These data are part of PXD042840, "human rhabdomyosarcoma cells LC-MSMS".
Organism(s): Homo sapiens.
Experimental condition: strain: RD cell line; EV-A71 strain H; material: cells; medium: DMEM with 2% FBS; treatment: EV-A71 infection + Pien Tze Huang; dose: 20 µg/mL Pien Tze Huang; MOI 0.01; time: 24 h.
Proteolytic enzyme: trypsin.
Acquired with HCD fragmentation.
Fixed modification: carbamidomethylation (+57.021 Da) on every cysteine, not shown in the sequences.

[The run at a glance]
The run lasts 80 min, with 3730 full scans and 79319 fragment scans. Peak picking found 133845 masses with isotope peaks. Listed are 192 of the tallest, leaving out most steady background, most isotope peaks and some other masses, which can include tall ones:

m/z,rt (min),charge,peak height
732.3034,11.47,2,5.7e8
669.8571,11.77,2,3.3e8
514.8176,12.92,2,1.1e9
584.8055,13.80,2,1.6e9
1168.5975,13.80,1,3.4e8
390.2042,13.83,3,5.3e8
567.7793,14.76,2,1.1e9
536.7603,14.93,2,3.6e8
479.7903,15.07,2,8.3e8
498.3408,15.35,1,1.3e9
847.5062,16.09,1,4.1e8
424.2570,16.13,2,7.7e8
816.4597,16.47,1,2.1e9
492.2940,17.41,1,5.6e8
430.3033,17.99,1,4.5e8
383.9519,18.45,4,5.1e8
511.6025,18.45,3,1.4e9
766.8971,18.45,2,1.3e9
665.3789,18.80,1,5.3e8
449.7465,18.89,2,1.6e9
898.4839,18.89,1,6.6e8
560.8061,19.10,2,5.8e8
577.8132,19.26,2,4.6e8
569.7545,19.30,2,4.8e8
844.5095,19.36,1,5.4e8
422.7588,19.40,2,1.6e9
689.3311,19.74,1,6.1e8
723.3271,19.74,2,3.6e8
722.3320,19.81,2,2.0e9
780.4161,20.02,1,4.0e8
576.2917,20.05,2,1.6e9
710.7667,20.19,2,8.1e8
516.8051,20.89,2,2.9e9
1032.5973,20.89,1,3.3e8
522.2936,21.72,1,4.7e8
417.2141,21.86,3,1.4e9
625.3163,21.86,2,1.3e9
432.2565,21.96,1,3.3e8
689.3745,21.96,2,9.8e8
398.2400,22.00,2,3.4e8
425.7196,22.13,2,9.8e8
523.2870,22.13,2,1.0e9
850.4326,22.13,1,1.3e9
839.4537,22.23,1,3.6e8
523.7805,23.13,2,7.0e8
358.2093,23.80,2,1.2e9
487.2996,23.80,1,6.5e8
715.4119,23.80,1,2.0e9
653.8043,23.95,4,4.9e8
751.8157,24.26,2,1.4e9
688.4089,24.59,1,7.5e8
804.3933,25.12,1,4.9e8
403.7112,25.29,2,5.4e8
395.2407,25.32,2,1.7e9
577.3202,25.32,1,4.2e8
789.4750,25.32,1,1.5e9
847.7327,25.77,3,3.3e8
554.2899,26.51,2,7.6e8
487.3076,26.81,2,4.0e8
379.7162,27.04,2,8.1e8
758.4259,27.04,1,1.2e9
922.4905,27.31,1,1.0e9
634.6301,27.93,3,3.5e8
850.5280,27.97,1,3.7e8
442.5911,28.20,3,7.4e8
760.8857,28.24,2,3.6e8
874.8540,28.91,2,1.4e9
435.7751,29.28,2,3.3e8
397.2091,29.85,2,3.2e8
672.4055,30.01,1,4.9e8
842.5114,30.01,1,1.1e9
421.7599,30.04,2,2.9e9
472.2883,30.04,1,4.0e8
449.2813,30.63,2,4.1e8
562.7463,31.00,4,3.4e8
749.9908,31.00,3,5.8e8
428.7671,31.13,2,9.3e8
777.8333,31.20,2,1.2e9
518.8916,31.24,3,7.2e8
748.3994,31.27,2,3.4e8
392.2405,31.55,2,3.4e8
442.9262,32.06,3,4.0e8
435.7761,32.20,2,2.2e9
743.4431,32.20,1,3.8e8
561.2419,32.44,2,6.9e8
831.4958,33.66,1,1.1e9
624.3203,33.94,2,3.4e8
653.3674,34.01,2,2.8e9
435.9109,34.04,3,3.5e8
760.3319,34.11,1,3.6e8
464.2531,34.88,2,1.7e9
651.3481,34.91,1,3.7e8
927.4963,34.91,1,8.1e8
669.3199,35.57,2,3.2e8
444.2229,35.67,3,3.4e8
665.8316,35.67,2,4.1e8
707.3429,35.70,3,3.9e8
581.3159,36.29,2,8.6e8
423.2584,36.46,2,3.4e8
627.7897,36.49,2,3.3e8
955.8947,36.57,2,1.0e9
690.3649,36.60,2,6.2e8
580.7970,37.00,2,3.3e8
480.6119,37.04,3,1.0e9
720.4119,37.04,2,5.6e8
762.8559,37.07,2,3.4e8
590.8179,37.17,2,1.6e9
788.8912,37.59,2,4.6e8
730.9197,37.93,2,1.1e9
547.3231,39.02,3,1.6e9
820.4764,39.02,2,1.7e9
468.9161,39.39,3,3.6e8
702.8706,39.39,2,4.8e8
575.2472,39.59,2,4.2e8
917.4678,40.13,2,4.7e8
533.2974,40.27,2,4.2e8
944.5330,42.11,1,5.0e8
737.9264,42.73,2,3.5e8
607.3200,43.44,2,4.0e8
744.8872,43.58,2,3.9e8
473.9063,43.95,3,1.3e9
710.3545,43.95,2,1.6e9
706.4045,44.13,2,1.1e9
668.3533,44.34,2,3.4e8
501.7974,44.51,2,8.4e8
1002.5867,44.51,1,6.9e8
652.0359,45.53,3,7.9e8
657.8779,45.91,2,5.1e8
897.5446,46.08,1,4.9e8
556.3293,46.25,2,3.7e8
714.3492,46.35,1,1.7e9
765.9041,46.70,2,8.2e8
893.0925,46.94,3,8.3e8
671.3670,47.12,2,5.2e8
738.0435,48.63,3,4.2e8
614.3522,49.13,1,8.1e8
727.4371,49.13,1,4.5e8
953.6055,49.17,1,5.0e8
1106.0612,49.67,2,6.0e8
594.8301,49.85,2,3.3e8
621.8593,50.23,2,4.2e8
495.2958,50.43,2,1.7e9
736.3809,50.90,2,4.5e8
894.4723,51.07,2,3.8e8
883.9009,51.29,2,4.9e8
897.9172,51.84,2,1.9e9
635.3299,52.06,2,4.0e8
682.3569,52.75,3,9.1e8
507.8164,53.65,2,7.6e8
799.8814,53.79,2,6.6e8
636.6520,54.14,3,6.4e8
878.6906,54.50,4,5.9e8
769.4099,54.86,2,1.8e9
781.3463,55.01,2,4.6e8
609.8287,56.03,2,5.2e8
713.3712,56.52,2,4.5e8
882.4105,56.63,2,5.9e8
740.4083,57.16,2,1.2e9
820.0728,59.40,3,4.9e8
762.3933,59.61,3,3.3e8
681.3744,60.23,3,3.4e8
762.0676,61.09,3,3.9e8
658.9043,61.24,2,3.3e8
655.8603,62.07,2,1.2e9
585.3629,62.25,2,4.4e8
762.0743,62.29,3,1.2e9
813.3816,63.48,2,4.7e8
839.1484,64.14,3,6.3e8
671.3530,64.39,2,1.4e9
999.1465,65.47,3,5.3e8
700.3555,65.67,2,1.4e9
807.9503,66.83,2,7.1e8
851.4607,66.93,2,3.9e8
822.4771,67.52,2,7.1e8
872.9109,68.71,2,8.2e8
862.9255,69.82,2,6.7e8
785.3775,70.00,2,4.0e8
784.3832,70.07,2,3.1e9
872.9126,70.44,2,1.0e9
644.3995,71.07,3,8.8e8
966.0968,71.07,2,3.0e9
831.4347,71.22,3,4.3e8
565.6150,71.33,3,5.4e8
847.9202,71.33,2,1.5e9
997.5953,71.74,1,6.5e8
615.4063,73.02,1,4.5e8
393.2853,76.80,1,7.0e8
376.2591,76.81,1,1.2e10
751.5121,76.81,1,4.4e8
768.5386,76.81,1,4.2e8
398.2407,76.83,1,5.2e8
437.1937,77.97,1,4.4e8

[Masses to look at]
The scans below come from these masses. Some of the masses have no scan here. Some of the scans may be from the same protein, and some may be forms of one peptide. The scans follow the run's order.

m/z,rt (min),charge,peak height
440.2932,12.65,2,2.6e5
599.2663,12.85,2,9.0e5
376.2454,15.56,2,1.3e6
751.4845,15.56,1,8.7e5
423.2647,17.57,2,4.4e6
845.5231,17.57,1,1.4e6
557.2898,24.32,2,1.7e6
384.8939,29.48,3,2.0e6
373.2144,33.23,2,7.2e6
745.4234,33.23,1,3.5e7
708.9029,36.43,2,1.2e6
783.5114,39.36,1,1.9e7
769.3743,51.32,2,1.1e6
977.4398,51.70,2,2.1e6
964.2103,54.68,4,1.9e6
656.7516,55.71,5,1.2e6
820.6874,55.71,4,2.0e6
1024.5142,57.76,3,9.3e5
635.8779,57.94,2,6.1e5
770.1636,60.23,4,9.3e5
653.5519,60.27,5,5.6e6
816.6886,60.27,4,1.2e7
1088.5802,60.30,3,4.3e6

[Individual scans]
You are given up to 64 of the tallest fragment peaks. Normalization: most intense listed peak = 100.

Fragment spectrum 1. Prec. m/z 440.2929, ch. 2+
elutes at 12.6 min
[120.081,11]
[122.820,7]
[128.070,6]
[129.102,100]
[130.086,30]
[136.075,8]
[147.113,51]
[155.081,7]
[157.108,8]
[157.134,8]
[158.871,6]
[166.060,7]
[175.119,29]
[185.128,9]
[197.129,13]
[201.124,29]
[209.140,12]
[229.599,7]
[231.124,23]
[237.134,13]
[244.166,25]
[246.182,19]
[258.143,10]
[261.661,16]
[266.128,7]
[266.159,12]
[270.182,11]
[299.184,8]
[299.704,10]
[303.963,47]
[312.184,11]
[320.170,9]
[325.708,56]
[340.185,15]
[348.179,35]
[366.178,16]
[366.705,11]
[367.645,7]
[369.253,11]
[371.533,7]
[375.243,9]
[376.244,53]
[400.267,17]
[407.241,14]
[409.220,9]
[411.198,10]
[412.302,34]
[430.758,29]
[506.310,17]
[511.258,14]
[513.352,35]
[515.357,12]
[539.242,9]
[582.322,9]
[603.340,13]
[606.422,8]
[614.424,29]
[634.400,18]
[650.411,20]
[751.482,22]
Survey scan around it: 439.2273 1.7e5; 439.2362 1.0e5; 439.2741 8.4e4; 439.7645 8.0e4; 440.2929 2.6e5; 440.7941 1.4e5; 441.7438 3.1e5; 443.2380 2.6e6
Assignment: KHVVAVVK, fairly confident
Protein: DDB1- and CUL4-associated factor 13 (DCAF13, Q9NV06)
Interpreted peaks:
  129.102 y1-18
  130.086 y1-17
  147.113 y1
  246.182 y2
  266.159 b2
  270.182 int(VVA)
  376.244 y7^2+
  407.241 int(HVVA)
  515.357 y5
  614.424 y6
  634.400 b6
  751.482 y7

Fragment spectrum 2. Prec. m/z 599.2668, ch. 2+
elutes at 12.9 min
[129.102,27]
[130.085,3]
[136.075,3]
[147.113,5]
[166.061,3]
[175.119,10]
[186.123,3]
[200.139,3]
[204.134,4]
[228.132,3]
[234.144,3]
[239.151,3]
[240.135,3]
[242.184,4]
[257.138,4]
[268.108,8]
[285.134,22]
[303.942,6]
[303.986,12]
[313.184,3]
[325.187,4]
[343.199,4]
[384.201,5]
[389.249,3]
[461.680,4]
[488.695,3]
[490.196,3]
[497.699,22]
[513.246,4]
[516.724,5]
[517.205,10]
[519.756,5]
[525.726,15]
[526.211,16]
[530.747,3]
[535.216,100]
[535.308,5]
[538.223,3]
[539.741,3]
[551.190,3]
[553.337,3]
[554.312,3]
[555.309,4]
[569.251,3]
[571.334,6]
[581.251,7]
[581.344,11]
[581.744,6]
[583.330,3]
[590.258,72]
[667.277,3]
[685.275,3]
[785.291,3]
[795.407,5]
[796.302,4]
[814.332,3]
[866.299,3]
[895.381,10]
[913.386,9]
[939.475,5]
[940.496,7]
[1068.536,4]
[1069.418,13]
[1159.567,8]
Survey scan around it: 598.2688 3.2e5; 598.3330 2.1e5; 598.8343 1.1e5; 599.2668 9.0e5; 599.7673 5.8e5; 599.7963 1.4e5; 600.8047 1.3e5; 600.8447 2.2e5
Assignment: FHVEEEGKGK and a calcium ion in place of two protons (+37.947 Da), position not fixed by the fragments, fairly confident
Protein: Phosphoglycerate kinase 1 (PGK1, P00558)
Interpreted peaks:
  129.102 y1-18
  130.085 y1-17
  147.113 y1
  186.123 y2-18
  204.134 y2
  257.138 a2
  285.134 b2
  384.201 b3
  389.249 y4
  488.695 b8-18^2+
  497.699 b8^2+
  513.246 b4
  516.724 y9-18^2+
  517.205 b9-18^2+
  525.726 y9^2+
  526.211 b9^2+
  590.258 parent-18^2+
  667.277 y6-18
  685.275 y6
  796.302 y7-18
  814.332 y7
  866.299 b7
  895.381 y8-18
  913.386 y8

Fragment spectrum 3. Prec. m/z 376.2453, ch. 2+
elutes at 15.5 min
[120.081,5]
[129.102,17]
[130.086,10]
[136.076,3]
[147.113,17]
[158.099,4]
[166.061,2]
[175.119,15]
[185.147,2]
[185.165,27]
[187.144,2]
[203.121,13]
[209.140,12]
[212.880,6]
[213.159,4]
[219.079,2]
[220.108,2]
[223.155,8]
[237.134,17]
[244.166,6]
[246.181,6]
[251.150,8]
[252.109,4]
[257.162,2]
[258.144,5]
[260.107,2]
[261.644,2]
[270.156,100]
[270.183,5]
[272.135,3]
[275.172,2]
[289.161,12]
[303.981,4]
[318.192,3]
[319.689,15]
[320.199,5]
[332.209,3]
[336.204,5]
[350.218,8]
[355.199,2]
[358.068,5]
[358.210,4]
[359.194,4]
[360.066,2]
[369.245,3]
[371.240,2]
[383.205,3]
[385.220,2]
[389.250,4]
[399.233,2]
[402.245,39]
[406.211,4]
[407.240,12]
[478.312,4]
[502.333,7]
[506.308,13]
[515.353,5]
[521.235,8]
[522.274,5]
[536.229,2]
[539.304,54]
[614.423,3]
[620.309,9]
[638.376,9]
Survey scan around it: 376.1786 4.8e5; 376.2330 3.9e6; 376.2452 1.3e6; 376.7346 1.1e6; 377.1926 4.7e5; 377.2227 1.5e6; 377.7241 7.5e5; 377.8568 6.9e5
Relative to scan 1, this peptide measures about 128.10 Da lighter. Recurring here: that scan's y1, y2, y5 and y6. Moved by the same mass: scan 1's b6 to 506.308 (b5 here).
Assignment: HVVAVVK, confident
Protein: DDB1- and CUL4-associated factor 13 (DCAF13, Q9NV06)
Interpreted peaks:
  129.102 y1-18
  130.086 y1-17
  147.113 y1
  209.140 a2
  237.134 b2
  246.181 y2
  318.192 b3-18
  336.204 b3
  407.240 b4
  478.312 a5
  506.308 b5
  515.353 y5
  614.423 y6

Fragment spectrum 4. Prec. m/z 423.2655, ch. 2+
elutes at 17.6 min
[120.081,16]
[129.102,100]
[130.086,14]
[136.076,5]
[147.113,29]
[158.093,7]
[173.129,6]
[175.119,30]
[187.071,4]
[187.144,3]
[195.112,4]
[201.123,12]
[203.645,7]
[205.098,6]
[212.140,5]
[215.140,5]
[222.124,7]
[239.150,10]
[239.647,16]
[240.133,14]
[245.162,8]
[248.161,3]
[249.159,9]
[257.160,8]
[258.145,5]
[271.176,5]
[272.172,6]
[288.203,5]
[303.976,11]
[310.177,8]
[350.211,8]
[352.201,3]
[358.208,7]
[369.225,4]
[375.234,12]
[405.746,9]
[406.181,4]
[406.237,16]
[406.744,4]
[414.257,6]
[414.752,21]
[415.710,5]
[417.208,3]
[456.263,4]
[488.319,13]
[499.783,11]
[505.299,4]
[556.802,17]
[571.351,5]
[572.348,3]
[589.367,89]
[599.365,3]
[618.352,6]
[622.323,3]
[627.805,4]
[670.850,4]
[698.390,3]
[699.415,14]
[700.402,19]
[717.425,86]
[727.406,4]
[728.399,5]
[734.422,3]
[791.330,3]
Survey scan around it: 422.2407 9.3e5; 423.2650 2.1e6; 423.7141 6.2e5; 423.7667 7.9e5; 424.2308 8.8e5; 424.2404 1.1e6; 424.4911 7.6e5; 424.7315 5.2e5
Assignment: KQTLSLR, confident
Protein: Palmitoyltransferase ZDHHC13 (ZDHHC13, Q8IUH4)
Interpreted peaks:
  158.093 y1-17
  173.129 int(LS-28)
  175.119 y1
  187.144 int(TL-28)
  201.123 int(LS)
  215.140 int(TL)
  239.150 b2-18
  240.133 b2-17
  257.160 b2
  271.176 y2-17
  288.203 y2
  350.211 y6-18^2+
  358.208 b3
  375.234 y3
  414.257 parent-18^2+
  414.752 parent-17^2+
  488.319 y4
  571.351 y5-18
  589.367 y5
  699.415 y6-18
  700.402 y6-17
  717.425 y6

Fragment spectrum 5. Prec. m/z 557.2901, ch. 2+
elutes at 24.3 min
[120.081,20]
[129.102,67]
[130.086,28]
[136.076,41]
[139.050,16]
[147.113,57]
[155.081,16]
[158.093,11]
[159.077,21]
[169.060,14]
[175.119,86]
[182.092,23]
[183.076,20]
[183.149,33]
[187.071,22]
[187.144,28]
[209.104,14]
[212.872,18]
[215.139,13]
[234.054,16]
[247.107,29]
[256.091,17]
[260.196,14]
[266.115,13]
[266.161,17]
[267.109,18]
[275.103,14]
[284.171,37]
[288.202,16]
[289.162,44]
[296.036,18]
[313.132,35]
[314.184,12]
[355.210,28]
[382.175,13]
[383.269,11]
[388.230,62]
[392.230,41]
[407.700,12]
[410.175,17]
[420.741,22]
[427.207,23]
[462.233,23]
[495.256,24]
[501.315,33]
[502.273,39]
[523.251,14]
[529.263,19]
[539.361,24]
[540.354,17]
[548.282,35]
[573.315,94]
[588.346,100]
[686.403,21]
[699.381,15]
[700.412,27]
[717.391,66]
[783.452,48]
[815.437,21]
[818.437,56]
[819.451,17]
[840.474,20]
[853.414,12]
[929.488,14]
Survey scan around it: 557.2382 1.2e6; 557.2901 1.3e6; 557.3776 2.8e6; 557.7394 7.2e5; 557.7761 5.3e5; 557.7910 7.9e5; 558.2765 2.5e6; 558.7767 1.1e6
Assignment: EGSGPIAFAHK, confident
Protein: Dual specificity protein phosphatase 12 (DUSP12, Q9UNI6)
Interpreted peaks:
  120.081 immonium F
  129.102 y1-18
  130.086 y1-17
  147.113 y1
  159.077 a2
  169.060 b2-18
  187.071 b2
  256.091 b3-18
  266.161 y2-18
  284.171 y2
  355.210 y3
  392.230 y7^2+
  420.741 y8^2+
  427.207 int(AFAH)
  502.273 y4
  523.251 b6-18
  548.282 parent-18^2+
  573.315 y5
  686.403 y6
  783.452 y7
  840.474 y8

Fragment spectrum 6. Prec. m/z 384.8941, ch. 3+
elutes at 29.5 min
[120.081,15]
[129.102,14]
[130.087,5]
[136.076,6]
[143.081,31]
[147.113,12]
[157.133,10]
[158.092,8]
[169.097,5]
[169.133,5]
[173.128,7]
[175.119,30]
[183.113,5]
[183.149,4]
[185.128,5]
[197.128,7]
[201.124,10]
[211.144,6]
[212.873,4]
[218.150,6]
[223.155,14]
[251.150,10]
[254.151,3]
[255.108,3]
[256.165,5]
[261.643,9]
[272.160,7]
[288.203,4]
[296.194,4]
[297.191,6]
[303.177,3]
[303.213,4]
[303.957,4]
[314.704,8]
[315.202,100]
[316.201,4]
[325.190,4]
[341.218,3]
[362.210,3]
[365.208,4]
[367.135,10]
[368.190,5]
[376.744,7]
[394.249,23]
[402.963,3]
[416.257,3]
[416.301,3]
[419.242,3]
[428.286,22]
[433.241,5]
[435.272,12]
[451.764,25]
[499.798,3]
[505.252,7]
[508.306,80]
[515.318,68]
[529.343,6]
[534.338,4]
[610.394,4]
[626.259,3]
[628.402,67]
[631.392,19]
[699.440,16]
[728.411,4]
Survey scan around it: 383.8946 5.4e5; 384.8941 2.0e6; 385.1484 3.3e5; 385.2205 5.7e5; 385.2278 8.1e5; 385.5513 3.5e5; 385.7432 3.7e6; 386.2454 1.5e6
Assignment: HLDRPVFLR, confident
Protein: Parafibromin (CDC73, Q6P1J9)
Interpreted peaks:
  120.081 immonium F
  158.092 y1-17
  175.119 y1
  223.155 a2
  251.150 b2
  261.643 b4^2+
  288.203 y2
  316.201 y5^2+
  394.249 y6^2+
  433.241 b7^2+
  435.272 y3
  451.764 y7^2+
  499.798 y8-17^2+
  505.252 b4-17
  508.306 y8^2+
  534.338 y4
  631.392 y5
Probable second peptide in the scan: AALSLPAK, 2+, precursor 385.74. Ions: b2 143.081, y1 147.113, y2 218.150, b3 256.165, y3 315.202, y4 428.286, y5 515.318, y6 628.402, y7 699.440

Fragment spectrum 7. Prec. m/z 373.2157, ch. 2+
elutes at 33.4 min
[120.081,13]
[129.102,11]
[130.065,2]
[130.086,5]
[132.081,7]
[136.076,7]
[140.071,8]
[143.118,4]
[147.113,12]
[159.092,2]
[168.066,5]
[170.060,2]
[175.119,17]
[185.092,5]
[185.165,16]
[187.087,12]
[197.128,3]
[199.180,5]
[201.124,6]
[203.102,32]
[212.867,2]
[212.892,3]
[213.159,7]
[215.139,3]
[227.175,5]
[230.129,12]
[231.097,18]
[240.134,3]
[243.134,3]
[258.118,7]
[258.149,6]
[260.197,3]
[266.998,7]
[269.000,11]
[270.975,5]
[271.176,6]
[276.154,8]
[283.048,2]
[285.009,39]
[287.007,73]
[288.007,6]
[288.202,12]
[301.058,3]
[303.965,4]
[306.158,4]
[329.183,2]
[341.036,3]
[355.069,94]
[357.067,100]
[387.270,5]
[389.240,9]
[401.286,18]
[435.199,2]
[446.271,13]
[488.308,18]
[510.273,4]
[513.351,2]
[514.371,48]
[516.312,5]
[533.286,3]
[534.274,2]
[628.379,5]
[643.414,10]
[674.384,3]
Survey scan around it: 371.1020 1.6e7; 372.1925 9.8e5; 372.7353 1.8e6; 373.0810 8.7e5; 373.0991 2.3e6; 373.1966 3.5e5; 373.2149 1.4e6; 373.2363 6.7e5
Assignment: ETGGILR, fairly confident
Protein: Structural maintenance of chromosomes protein 2 (SMC2, O95347)
Interpreted peaks:
  175.119 y1
  203.102 a2
  231.097 b2
  271.176 y2-17
  288.202 y2
  401.286 y3

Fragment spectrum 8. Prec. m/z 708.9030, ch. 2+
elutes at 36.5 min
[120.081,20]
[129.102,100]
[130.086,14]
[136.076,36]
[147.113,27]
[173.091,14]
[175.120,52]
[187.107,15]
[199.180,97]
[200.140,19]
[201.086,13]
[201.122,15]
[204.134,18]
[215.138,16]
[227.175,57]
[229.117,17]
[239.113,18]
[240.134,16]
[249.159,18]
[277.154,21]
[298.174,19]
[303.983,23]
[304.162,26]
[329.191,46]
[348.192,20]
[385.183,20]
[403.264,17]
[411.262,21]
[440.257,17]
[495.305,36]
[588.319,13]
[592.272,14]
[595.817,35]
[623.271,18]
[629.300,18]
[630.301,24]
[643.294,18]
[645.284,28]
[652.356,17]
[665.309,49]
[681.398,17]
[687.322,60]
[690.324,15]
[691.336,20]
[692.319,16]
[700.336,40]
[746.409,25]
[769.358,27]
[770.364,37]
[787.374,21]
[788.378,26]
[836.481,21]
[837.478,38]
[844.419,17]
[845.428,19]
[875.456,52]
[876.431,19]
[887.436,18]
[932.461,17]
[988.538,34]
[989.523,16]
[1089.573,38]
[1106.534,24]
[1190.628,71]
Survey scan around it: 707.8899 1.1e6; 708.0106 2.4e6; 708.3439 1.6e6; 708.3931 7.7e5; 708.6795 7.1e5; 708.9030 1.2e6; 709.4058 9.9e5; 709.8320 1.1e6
Assignment: ILTTIEDLDQKK, confident
Protein: Structural maintenance of chromosomes protein 2 (SMC2, O95347)
Interpreted peaks:
  129.102 y1-18
  130.086 y1-17
  147.113 y1
  199.180 a2
  227.175 b2
  403.264 y3
  411.262 b4-18
  595.817 y10^2+
  652.356 y11^2+
  746.409 y6
  875.456 y7
  988.538 y8
  1089.573 y9
  1190.628 y10

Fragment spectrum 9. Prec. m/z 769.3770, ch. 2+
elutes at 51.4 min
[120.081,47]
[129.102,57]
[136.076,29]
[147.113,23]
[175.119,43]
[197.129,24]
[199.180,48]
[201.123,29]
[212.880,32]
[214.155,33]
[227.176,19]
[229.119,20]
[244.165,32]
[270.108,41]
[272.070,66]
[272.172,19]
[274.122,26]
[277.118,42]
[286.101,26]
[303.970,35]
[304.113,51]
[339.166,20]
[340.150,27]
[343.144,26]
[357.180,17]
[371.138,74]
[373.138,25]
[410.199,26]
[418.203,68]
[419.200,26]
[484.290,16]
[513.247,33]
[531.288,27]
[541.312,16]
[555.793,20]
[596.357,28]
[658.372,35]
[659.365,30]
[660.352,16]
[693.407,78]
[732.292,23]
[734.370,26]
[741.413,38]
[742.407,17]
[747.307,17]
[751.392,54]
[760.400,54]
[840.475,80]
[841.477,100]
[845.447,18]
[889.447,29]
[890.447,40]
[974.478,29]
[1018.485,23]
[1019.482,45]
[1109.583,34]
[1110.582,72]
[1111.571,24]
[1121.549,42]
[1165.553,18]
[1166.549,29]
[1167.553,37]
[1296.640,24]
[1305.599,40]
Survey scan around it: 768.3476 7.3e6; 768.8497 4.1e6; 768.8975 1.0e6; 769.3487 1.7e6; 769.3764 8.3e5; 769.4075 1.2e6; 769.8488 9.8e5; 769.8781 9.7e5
Assignment: TSDIFEADIANDVK, fairly confident
Protein: Unconventional prefoldin RPB5 interactor 1 (URI1, O94763)
Interpreted peaks:
  120.081 immonium F
  129.102 y1-18
  147.113 y1
  286.101 b3-18
  304.113 b3
  659.365 y6
  974.478 y9
  1121.549 y10

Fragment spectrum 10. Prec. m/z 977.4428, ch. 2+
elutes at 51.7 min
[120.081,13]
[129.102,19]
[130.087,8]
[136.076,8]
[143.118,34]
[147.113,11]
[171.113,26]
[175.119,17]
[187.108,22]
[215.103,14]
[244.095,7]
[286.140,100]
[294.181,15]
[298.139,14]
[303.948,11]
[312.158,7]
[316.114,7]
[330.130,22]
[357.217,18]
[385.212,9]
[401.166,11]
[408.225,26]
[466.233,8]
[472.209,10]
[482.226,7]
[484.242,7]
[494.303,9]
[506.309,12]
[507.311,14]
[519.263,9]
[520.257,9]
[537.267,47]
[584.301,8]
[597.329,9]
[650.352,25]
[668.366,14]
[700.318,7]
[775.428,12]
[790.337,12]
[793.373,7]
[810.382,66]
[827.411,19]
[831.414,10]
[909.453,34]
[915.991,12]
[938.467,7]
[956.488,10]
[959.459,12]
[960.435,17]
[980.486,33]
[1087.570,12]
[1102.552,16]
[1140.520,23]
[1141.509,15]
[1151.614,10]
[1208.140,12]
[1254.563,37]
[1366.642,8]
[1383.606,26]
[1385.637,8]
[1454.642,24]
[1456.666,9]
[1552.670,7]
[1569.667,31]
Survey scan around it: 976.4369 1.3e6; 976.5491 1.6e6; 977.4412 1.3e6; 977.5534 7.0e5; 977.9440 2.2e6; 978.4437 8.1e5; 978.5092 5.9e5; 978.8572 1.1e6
Assignment: GIDVDAENCAVCIENFK, confident
Protein: E3 ubiquitin-protein ligase RNF149 (RNF149, Q8NC42)
Interpreted peaks:
  120.081 immonium F
  129.102 y1-18
  130.087 y1-17
  143.118 a2
  147.113 y1
  171.113 b2
  187.108 int(DV-28)
  215.103 int(DV)
  244.095 int(EN)
  286.140 b3
  294.181 y2
  316.114 int(DAE)
  330.130 int(DVD)
  357.217 a4
  385.212 b4
  401.166 int(DVDA)
  408.225 y3
  482.226 b5-18
  537.267 y4
  650.352 y5
  700.318 b7
  810.382 y6
  909.453 y7
  980.486 y8
  1140.520 y9
  1254.563 y10
  1383.606 y11
  1454.642 y12
  1569.667 y13

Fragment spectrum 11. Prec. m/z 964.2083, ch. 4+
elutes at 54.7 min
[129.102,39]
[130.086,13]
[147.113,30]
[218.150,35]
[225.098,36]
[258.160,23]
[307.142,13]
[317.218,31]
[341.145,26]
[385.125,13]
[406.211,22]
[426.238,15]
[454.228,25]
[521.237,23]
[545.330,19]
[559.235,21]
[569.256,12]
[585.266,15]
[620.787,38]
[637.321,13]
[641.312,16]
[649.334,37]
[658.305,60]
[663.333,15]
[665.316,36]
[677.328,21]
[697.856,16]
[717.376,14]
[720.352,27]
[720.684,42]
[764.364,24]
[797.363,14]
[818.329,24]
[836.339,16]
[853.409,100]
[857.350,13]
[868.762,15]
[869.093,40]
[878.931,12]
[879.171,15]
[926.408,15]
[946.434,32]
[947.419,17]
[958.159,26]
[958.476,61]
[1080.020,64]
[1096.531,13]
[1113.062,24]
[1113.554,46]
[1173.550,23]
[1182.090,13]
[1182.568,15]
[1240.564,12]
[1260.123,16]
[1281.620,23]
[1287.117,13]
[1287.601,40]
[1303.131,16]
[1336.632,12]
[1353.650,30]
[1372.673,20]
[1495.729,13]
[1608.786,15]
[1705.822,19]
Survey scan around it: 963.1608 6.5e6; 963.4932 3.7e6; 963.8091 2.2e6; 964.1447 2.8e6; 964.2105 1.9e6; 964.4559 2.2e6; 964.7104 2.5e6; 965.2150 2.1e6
Assignment: unidentified
Some peaks fit a peptide that may have been co-isolated: WVGGQHPCFIIAEIGQNHQGDLDVAK, 3+, precursor 963.81. Ions: y1 147.113, y2 218.150, y3 317.218, y5 545.330, b6 665.316, y7 717.376, y10 1096.531, y12 1281.620

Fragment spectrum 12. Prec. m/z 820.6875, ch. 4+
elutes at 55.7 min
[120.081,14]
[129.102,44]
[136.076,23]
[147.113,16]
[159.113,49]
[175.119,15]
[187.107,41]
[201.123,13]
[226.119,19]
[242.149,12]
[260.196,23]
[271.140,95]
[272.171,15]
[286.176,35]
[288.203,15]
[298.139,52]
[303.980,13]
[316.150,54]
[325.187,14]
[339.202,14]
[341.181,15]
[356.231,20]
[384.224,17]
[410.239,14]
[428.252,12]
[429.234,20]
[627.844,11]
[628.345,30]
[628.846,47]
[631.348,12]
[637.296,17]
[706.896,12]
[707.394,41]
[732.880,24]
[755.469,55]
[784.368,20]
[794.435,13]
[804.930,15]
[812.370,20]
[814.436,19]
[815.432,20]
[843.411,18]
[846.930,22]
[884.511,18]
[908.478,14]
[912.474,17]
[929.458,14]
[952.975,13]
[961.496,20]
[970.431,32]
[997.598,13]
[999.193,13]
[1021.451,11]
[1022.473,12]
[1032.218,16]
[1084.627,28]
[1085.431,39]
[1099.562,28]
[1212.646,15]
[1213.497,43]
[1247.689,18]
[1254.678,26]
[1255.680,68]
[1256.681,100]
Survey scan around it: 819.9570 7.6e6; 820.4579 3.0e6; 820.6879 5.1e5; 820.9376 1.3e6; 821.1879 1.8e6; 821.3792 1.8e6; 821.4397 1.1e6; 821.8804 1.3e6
Assignment: SVVLM[+15.9949]SHLGRPDGVPMPDKYSLEPVAVELK, fairly confident
Protein: Phosphoglycerate kinase 1 (PGK1, P00558)
Interpreted peaks:
  129.102 y1-18
  136.076 immonium Y
  147.113 y1
  159.113 a2
  187.107 b2
  260.196 y2
  286.176 b3
  341.181 int(PDK)
  732.880 b14^2+
  755.469 y7
  794.435 y14^2+
  846.930 b16^2+
  884.511 y8
  908.478 y16^2+
  952.975 b18^2+
  997.598 y9
  1084.627 y10
  1247.689 y11
  1255.680 y23^2+
Probable second peptide in the scan: DSLLQDGEFSM[+15.9949]DLR, 2+, precursor 821.38. Ions: y1 175.119, y2 288.203, b3 316.150, b4 429.234, y5 637.296, y6 784.368, y8 970.431

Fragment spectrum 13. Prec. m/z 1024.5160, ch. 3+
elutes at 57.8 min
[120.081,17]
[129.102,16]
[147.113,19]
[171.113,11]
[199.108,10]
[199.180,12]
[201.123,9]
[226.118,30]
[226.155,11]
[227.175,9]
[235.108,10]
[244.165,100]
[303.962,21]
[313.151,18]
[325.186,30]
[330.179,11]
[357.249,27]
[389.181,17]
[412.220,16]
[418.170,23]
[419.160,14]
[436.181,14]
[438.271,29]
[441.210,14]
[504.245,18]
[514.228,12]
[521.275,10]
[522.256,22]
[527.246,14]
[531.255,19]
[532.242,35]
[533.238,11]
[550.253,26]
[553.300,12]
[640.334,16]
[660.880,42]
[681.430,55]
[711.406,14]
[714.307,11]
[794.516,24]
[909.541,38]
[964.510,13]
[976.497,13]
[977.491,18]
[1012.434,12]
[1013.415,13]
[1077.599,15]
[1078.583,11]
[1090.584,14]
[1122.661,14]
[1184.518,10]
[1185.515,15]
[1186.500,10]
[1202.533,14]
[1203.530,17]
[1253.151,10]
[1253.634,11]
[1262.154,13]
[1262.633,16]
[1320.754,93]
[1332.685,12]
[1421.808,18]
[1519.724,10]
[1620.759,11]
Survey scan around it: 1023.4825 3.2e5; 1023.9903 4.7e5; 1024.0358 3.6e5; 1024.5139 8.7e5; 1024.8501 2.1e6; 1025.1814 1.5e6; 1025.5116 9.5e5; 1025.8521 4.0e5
Assignment: FSNSIPQSQTGN[+0.9840]SETATPTNVDLPQVIPK, tentative or FSNSIPQSQTGNSETATPTNVDLPQVIPK picked at isotope +1, doubtful or FSN[+0.9840]SIPQSQTGNSETATPTNVDLPQVIPK, doubtful
Protein: 28S rRNA (cytosine(4447)-C(5))-methyltransferase (NOP2, P46087), if the peptide is right
Interpreted peaks under the best match:
  120.081 immonium F
  129.102 y1-18
  147.113 y1
  171.113 int(TP-28)
  199.108 int(TP)
  201.123 int(SI)
  226.118 int(PQ)
  226.155 y2-18
  235.108 b2
  244.165 y2
  313.151 int(PQS)
  325.186 int(PQV)
  357.249 y3
  412.220 int(NSIP)
  418.170 b4-18
  419.160 b4-17
  436.181 b4
  438.271 int(LPQV)
  441.210 int(PQSQ)
  527.246 int(PTNVD)
  531.255 b5-18
  532.242 b5-17
  640.334 int(PTNVDL)
  660.880 y12^2+
  681.430 y6
  711.406 y13^2+
  794.516 y7
  909.541 y8
  1122.661 y10
  1253.634 y24-17^2+
  1320.754 y12
  1421.808 y13

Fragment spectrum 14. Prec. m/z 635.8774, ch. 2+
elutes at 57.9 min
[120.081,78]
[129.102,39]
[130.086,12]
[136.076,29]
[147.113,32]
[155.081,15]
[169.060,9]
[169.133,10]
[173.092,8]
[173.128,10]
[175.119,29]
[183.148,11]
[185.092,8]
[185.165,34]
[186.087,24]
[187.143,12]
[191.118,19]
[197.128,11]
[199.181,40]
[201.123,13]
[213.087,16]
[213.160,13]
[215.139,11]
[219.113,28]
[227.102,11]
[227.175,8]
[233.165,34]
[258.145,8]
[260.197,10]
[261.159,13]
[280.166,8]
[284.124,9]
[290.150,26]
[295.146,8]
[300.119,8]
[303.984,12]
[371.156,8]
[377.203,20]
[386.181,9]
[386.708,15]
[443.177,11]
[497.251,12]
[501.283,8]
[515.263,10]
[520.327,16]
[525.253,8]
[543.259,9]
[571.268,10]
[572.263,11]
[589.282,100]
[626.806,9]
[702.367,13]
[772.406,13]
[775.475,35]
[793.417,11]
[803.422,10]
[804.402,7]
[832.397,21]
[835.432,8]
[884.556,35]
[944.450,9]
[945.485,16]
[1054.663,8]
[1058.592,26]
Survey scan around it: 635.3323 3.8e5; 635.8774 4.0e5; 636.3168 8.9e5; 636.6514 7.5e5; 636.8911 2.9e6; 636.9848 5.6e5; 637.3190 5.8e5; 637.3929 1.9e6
Assignment: VIGPEPTGFLLK, fairly confident
Protein: Palmitoyltransferase ZDHHC13 (ZDHHC13, Q8IUH4)
Interpreted peaks:
  120.081 immonium F
  129.102 y1-18
  130.086 y1-17
  147.113 y1
  185.165 a2
  213.160 b2
  260.197 y2
  284.124 int(GPE)
  501.283 y9^2+
  775.475 y7
  1058.592 y10

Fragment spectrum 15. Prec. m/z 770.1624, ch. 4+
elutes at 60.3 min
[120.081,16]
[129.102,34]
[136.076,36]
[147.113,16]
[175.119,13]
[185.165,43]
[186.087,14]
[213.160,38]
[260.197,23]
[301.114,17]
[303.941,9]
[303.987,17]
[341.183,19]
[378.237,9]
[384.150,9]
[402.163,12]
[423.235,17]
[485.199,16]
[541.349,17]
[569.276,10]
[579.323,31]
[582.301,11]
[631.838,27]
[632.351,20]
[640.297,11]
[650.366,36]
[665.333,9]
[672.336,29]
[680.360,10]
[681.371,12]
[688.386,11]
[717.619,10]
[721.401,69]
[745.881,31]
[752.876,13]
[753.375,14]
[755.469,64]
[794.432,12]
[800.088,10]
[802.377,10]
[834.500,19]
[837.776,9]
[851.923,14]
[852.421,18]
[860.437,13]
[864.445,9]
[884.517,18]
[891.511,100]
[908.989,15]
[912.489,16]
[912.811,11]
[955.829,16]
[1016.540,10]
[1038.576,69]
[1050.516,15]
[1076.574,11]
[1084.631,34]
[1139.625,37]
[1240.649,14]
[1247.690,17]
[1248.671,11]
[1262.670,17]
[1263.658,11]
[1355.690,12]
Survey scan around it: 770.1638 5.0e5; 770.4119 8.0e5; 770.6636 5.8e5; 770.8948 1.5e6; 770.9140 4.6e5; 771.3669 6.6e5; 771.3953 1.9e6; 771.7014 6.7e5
Against scan 12, this peptide measures about 202.10 Da lighter. Shared peaks include that scan's y1, y2, y7, y8, y10, y11 and y14^2+. Moved by the same mass, divided by the ion's charge: scan 12's b14^2+ to 631.838 (b12^2+ here), b16^2+ to 745.881 (b14^2+ here), b18^2+ to 851.923 (b16^2+ here).
Assignment: VLMSHLGRPDGVPMPDKYSLEPVAVELK, fairly confident
Protein: Phosphoglycerate kinase 1 (PGK1, P00558)
Interpreted peaks:
  129.102 y1-18
  136.076 immonium Y
  147.113 y1
  185.165 a2
  213.160 b2
  260.197 y2
  341.183 int(PDK)
  378.237 y7^2+
  569.276 int(PMPDK)
  582.301 b11^2+
  631.838 b12^2+
  665.333 b18^3+
  680.360 b13^2+
  681.371 b6
  688.386 y12^2+
  745.881 b14^2+
  755.469 y7
  794.432 y14^2+
  851.923 b16^2+
  852.421 b16^2+ isotope
  884.517 y8
  955.829 y26^3+
  1084.631 y10
  1247.690 y11
  1262.670 b12

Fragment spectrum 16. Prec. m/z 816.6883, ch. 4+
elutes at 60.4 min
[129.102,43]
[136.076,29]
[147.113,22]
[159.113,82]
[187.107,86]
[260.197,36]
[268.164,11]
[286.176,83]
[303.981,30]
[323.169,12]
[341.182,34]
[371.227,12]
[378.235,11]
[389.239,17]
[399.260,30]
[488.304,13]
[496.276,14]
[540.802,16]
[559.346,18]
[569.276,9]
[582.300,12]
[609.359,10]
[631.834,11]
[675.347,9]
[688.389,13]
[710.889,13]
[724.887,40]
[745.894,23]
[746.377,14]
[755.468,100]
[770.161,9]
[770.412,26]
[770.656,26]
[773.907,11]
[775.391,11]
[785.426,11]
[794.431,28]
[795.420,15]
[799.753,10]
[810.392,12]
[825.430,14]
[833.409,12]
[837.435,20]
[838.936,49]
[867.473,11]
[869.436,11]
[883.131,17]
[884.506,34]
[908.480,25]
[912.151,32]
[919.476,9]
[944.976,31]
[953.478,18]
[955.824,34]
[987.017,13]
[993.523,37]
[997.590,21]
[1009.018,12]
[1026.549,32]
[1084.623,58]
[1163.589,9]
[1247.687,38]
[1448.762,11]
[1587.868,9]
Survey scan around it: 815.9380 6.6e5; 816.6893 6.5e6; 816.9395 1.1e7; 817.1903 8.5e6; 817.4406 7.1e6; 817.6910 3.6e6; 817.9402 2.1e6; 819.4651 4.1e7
Against scan 12, this peptide measures about 16.00 Da lighter. Shared peaks include scan 12's y2, y7, y8, y9, y10, y11, y14^2+ and y16^2+. Shifted by that mass, divided by the ion's charge: scan 12's b14^2+ to 724.887, b16^2+ to 838.936, b18^2+ to 944.976.
Assignment: SVVLMSHLGRPDGVPMPDKYSLEPVAVELK, confident
Protein: Phosphoglycerate kinase 1 (PGK1, P00558)
Interpreted peaks:
  129.102 y1-18
  136.076 immonium Y
  147.113 y1
  159.113 a2
  187.107 b2
  260.197 y2
  268.164 b3-18
  286.176 b3
  341.182 int(PDK)
  371.227 y3-18
  378.235 y7^2+
  389.239 y3
  399.260 b4
  488.304 y4
  496.276 int(PVAVE)
  540.802 b10^2+
  559.346 y5
  569.276 int(PMPDK)
  609.359 int(PVAVEL)
  675.347 b13^2+
  688.389 y12^2+
  724.887 b14^2+
  755.468 y7
  770.161 y28^4+
  770.412 y28^4+ isotope
  785.426 y14-18^2+
  794.431 y14^2+
  799.753 y22^3+
  837.435 y23^3+
  838.936 b16^2+
  867.473 b8
  869.436 b24^3+
  883.131 y24^3+
  884.506 y8
  908.480 y16^2+
  912.151 y25^3+
  944.976 b18^2+
  955.824 y26^3+
  993.523 y27^3+
  997.590 y9
  1009.018 b19^2+
  1026.549 y28^3+
  1084.623 y10
  1247.687 y11
  1448.762 b14
  1587.868 y14

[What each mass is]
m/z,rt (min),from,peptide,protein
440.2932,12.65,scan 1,KHVVAVVK,DCAF13
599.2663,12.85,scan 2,"FHVEEEGKGK plus a calcium ion in place of two protons (+37.947 Da), site not determined",PGK1
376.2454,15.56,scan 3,HVVAVVK,DCAF13
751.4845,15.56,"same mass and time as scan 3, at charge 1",HVVAVVK,DCAF13
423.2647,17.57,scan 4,KQTLSLR,ZDHHC13
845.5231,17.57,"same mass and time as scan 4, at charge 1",KQTLSLR,ZDHHC13
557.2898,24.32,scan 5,EGSGPIAFAHK,DUSP12
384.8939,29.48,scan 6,HLDRPVFLR,CDC73
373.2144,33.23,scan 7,ETGGILR,SMC2
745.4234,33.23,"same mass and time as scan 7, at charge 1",ETGGILR,SMC2
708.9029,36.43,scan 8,ILTTIEDLDQKK,SMC2
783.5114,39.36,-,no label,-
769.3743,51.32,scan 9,TSDIFEADIANDVK,URI1
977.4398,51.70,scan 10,GIDVDAENCAVCIENFK,RNF149
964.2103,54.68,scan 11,no label,-
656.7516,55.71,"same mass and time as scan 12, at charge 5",SVVLM[+15.9949]SHLGRPDGVPMPDKYSLEPVAVELK,PGK1
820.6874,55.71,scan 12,SVVLM[+15.9949]SHLGRPDGVPMPDKYSLEPVAVELK,PGK1
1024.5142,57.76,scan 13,FSNSIPQSQTGN[+0.9840]SETATPTNVDLPQVIPK (only a guess),"NOP2, if the peptide is right"
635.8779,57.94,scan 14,VIGPEPTGFLLK,ZDHHC13
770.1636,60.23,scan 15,VLMSHLGRPDGVPMPDKYSLEPVAVELK,PGK1
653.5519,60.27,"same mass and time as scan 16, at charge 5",SVVLMSHLGRPDGVPMPDKYSLEPVAVELK,PGK1
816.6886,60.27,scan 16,SVVLMSHLGRPDGVPMPDKYSLEPVAVELK,PGK1
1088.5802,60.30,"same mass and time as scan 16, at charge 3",SVVLMSHLGRPDGVPMPDKYSLEPVAVELK,PGK1

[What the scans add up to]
- Scans 1 and 3: 2 peptides of DDB1- and CUL4-associated factor 13 (DCAF13, Q9NV06). These scans cover residues 438-445 of its 445 residues.
- Scans 2, 12, 15 and 16: 3 peptides of Phosphoglycerate kinase 1 (PGK1, P00558). These scans cover residues 57-86 and 124-133 of its 417 residues.
- Scans 4 and 14: 2 peptides of Palmitoyltransferase ZDHHC13 (ZDHHC13, Q8IUH4). These scans cover residues 193-204 and 566-572 of its 622 residues.
- Scans 7 and 8: 2 peptides of Structural maintenance of chromosomes protein 2 (SMC2, O95347). These scans cover residues 291-297 and 1015-1026 of its 1197 residues.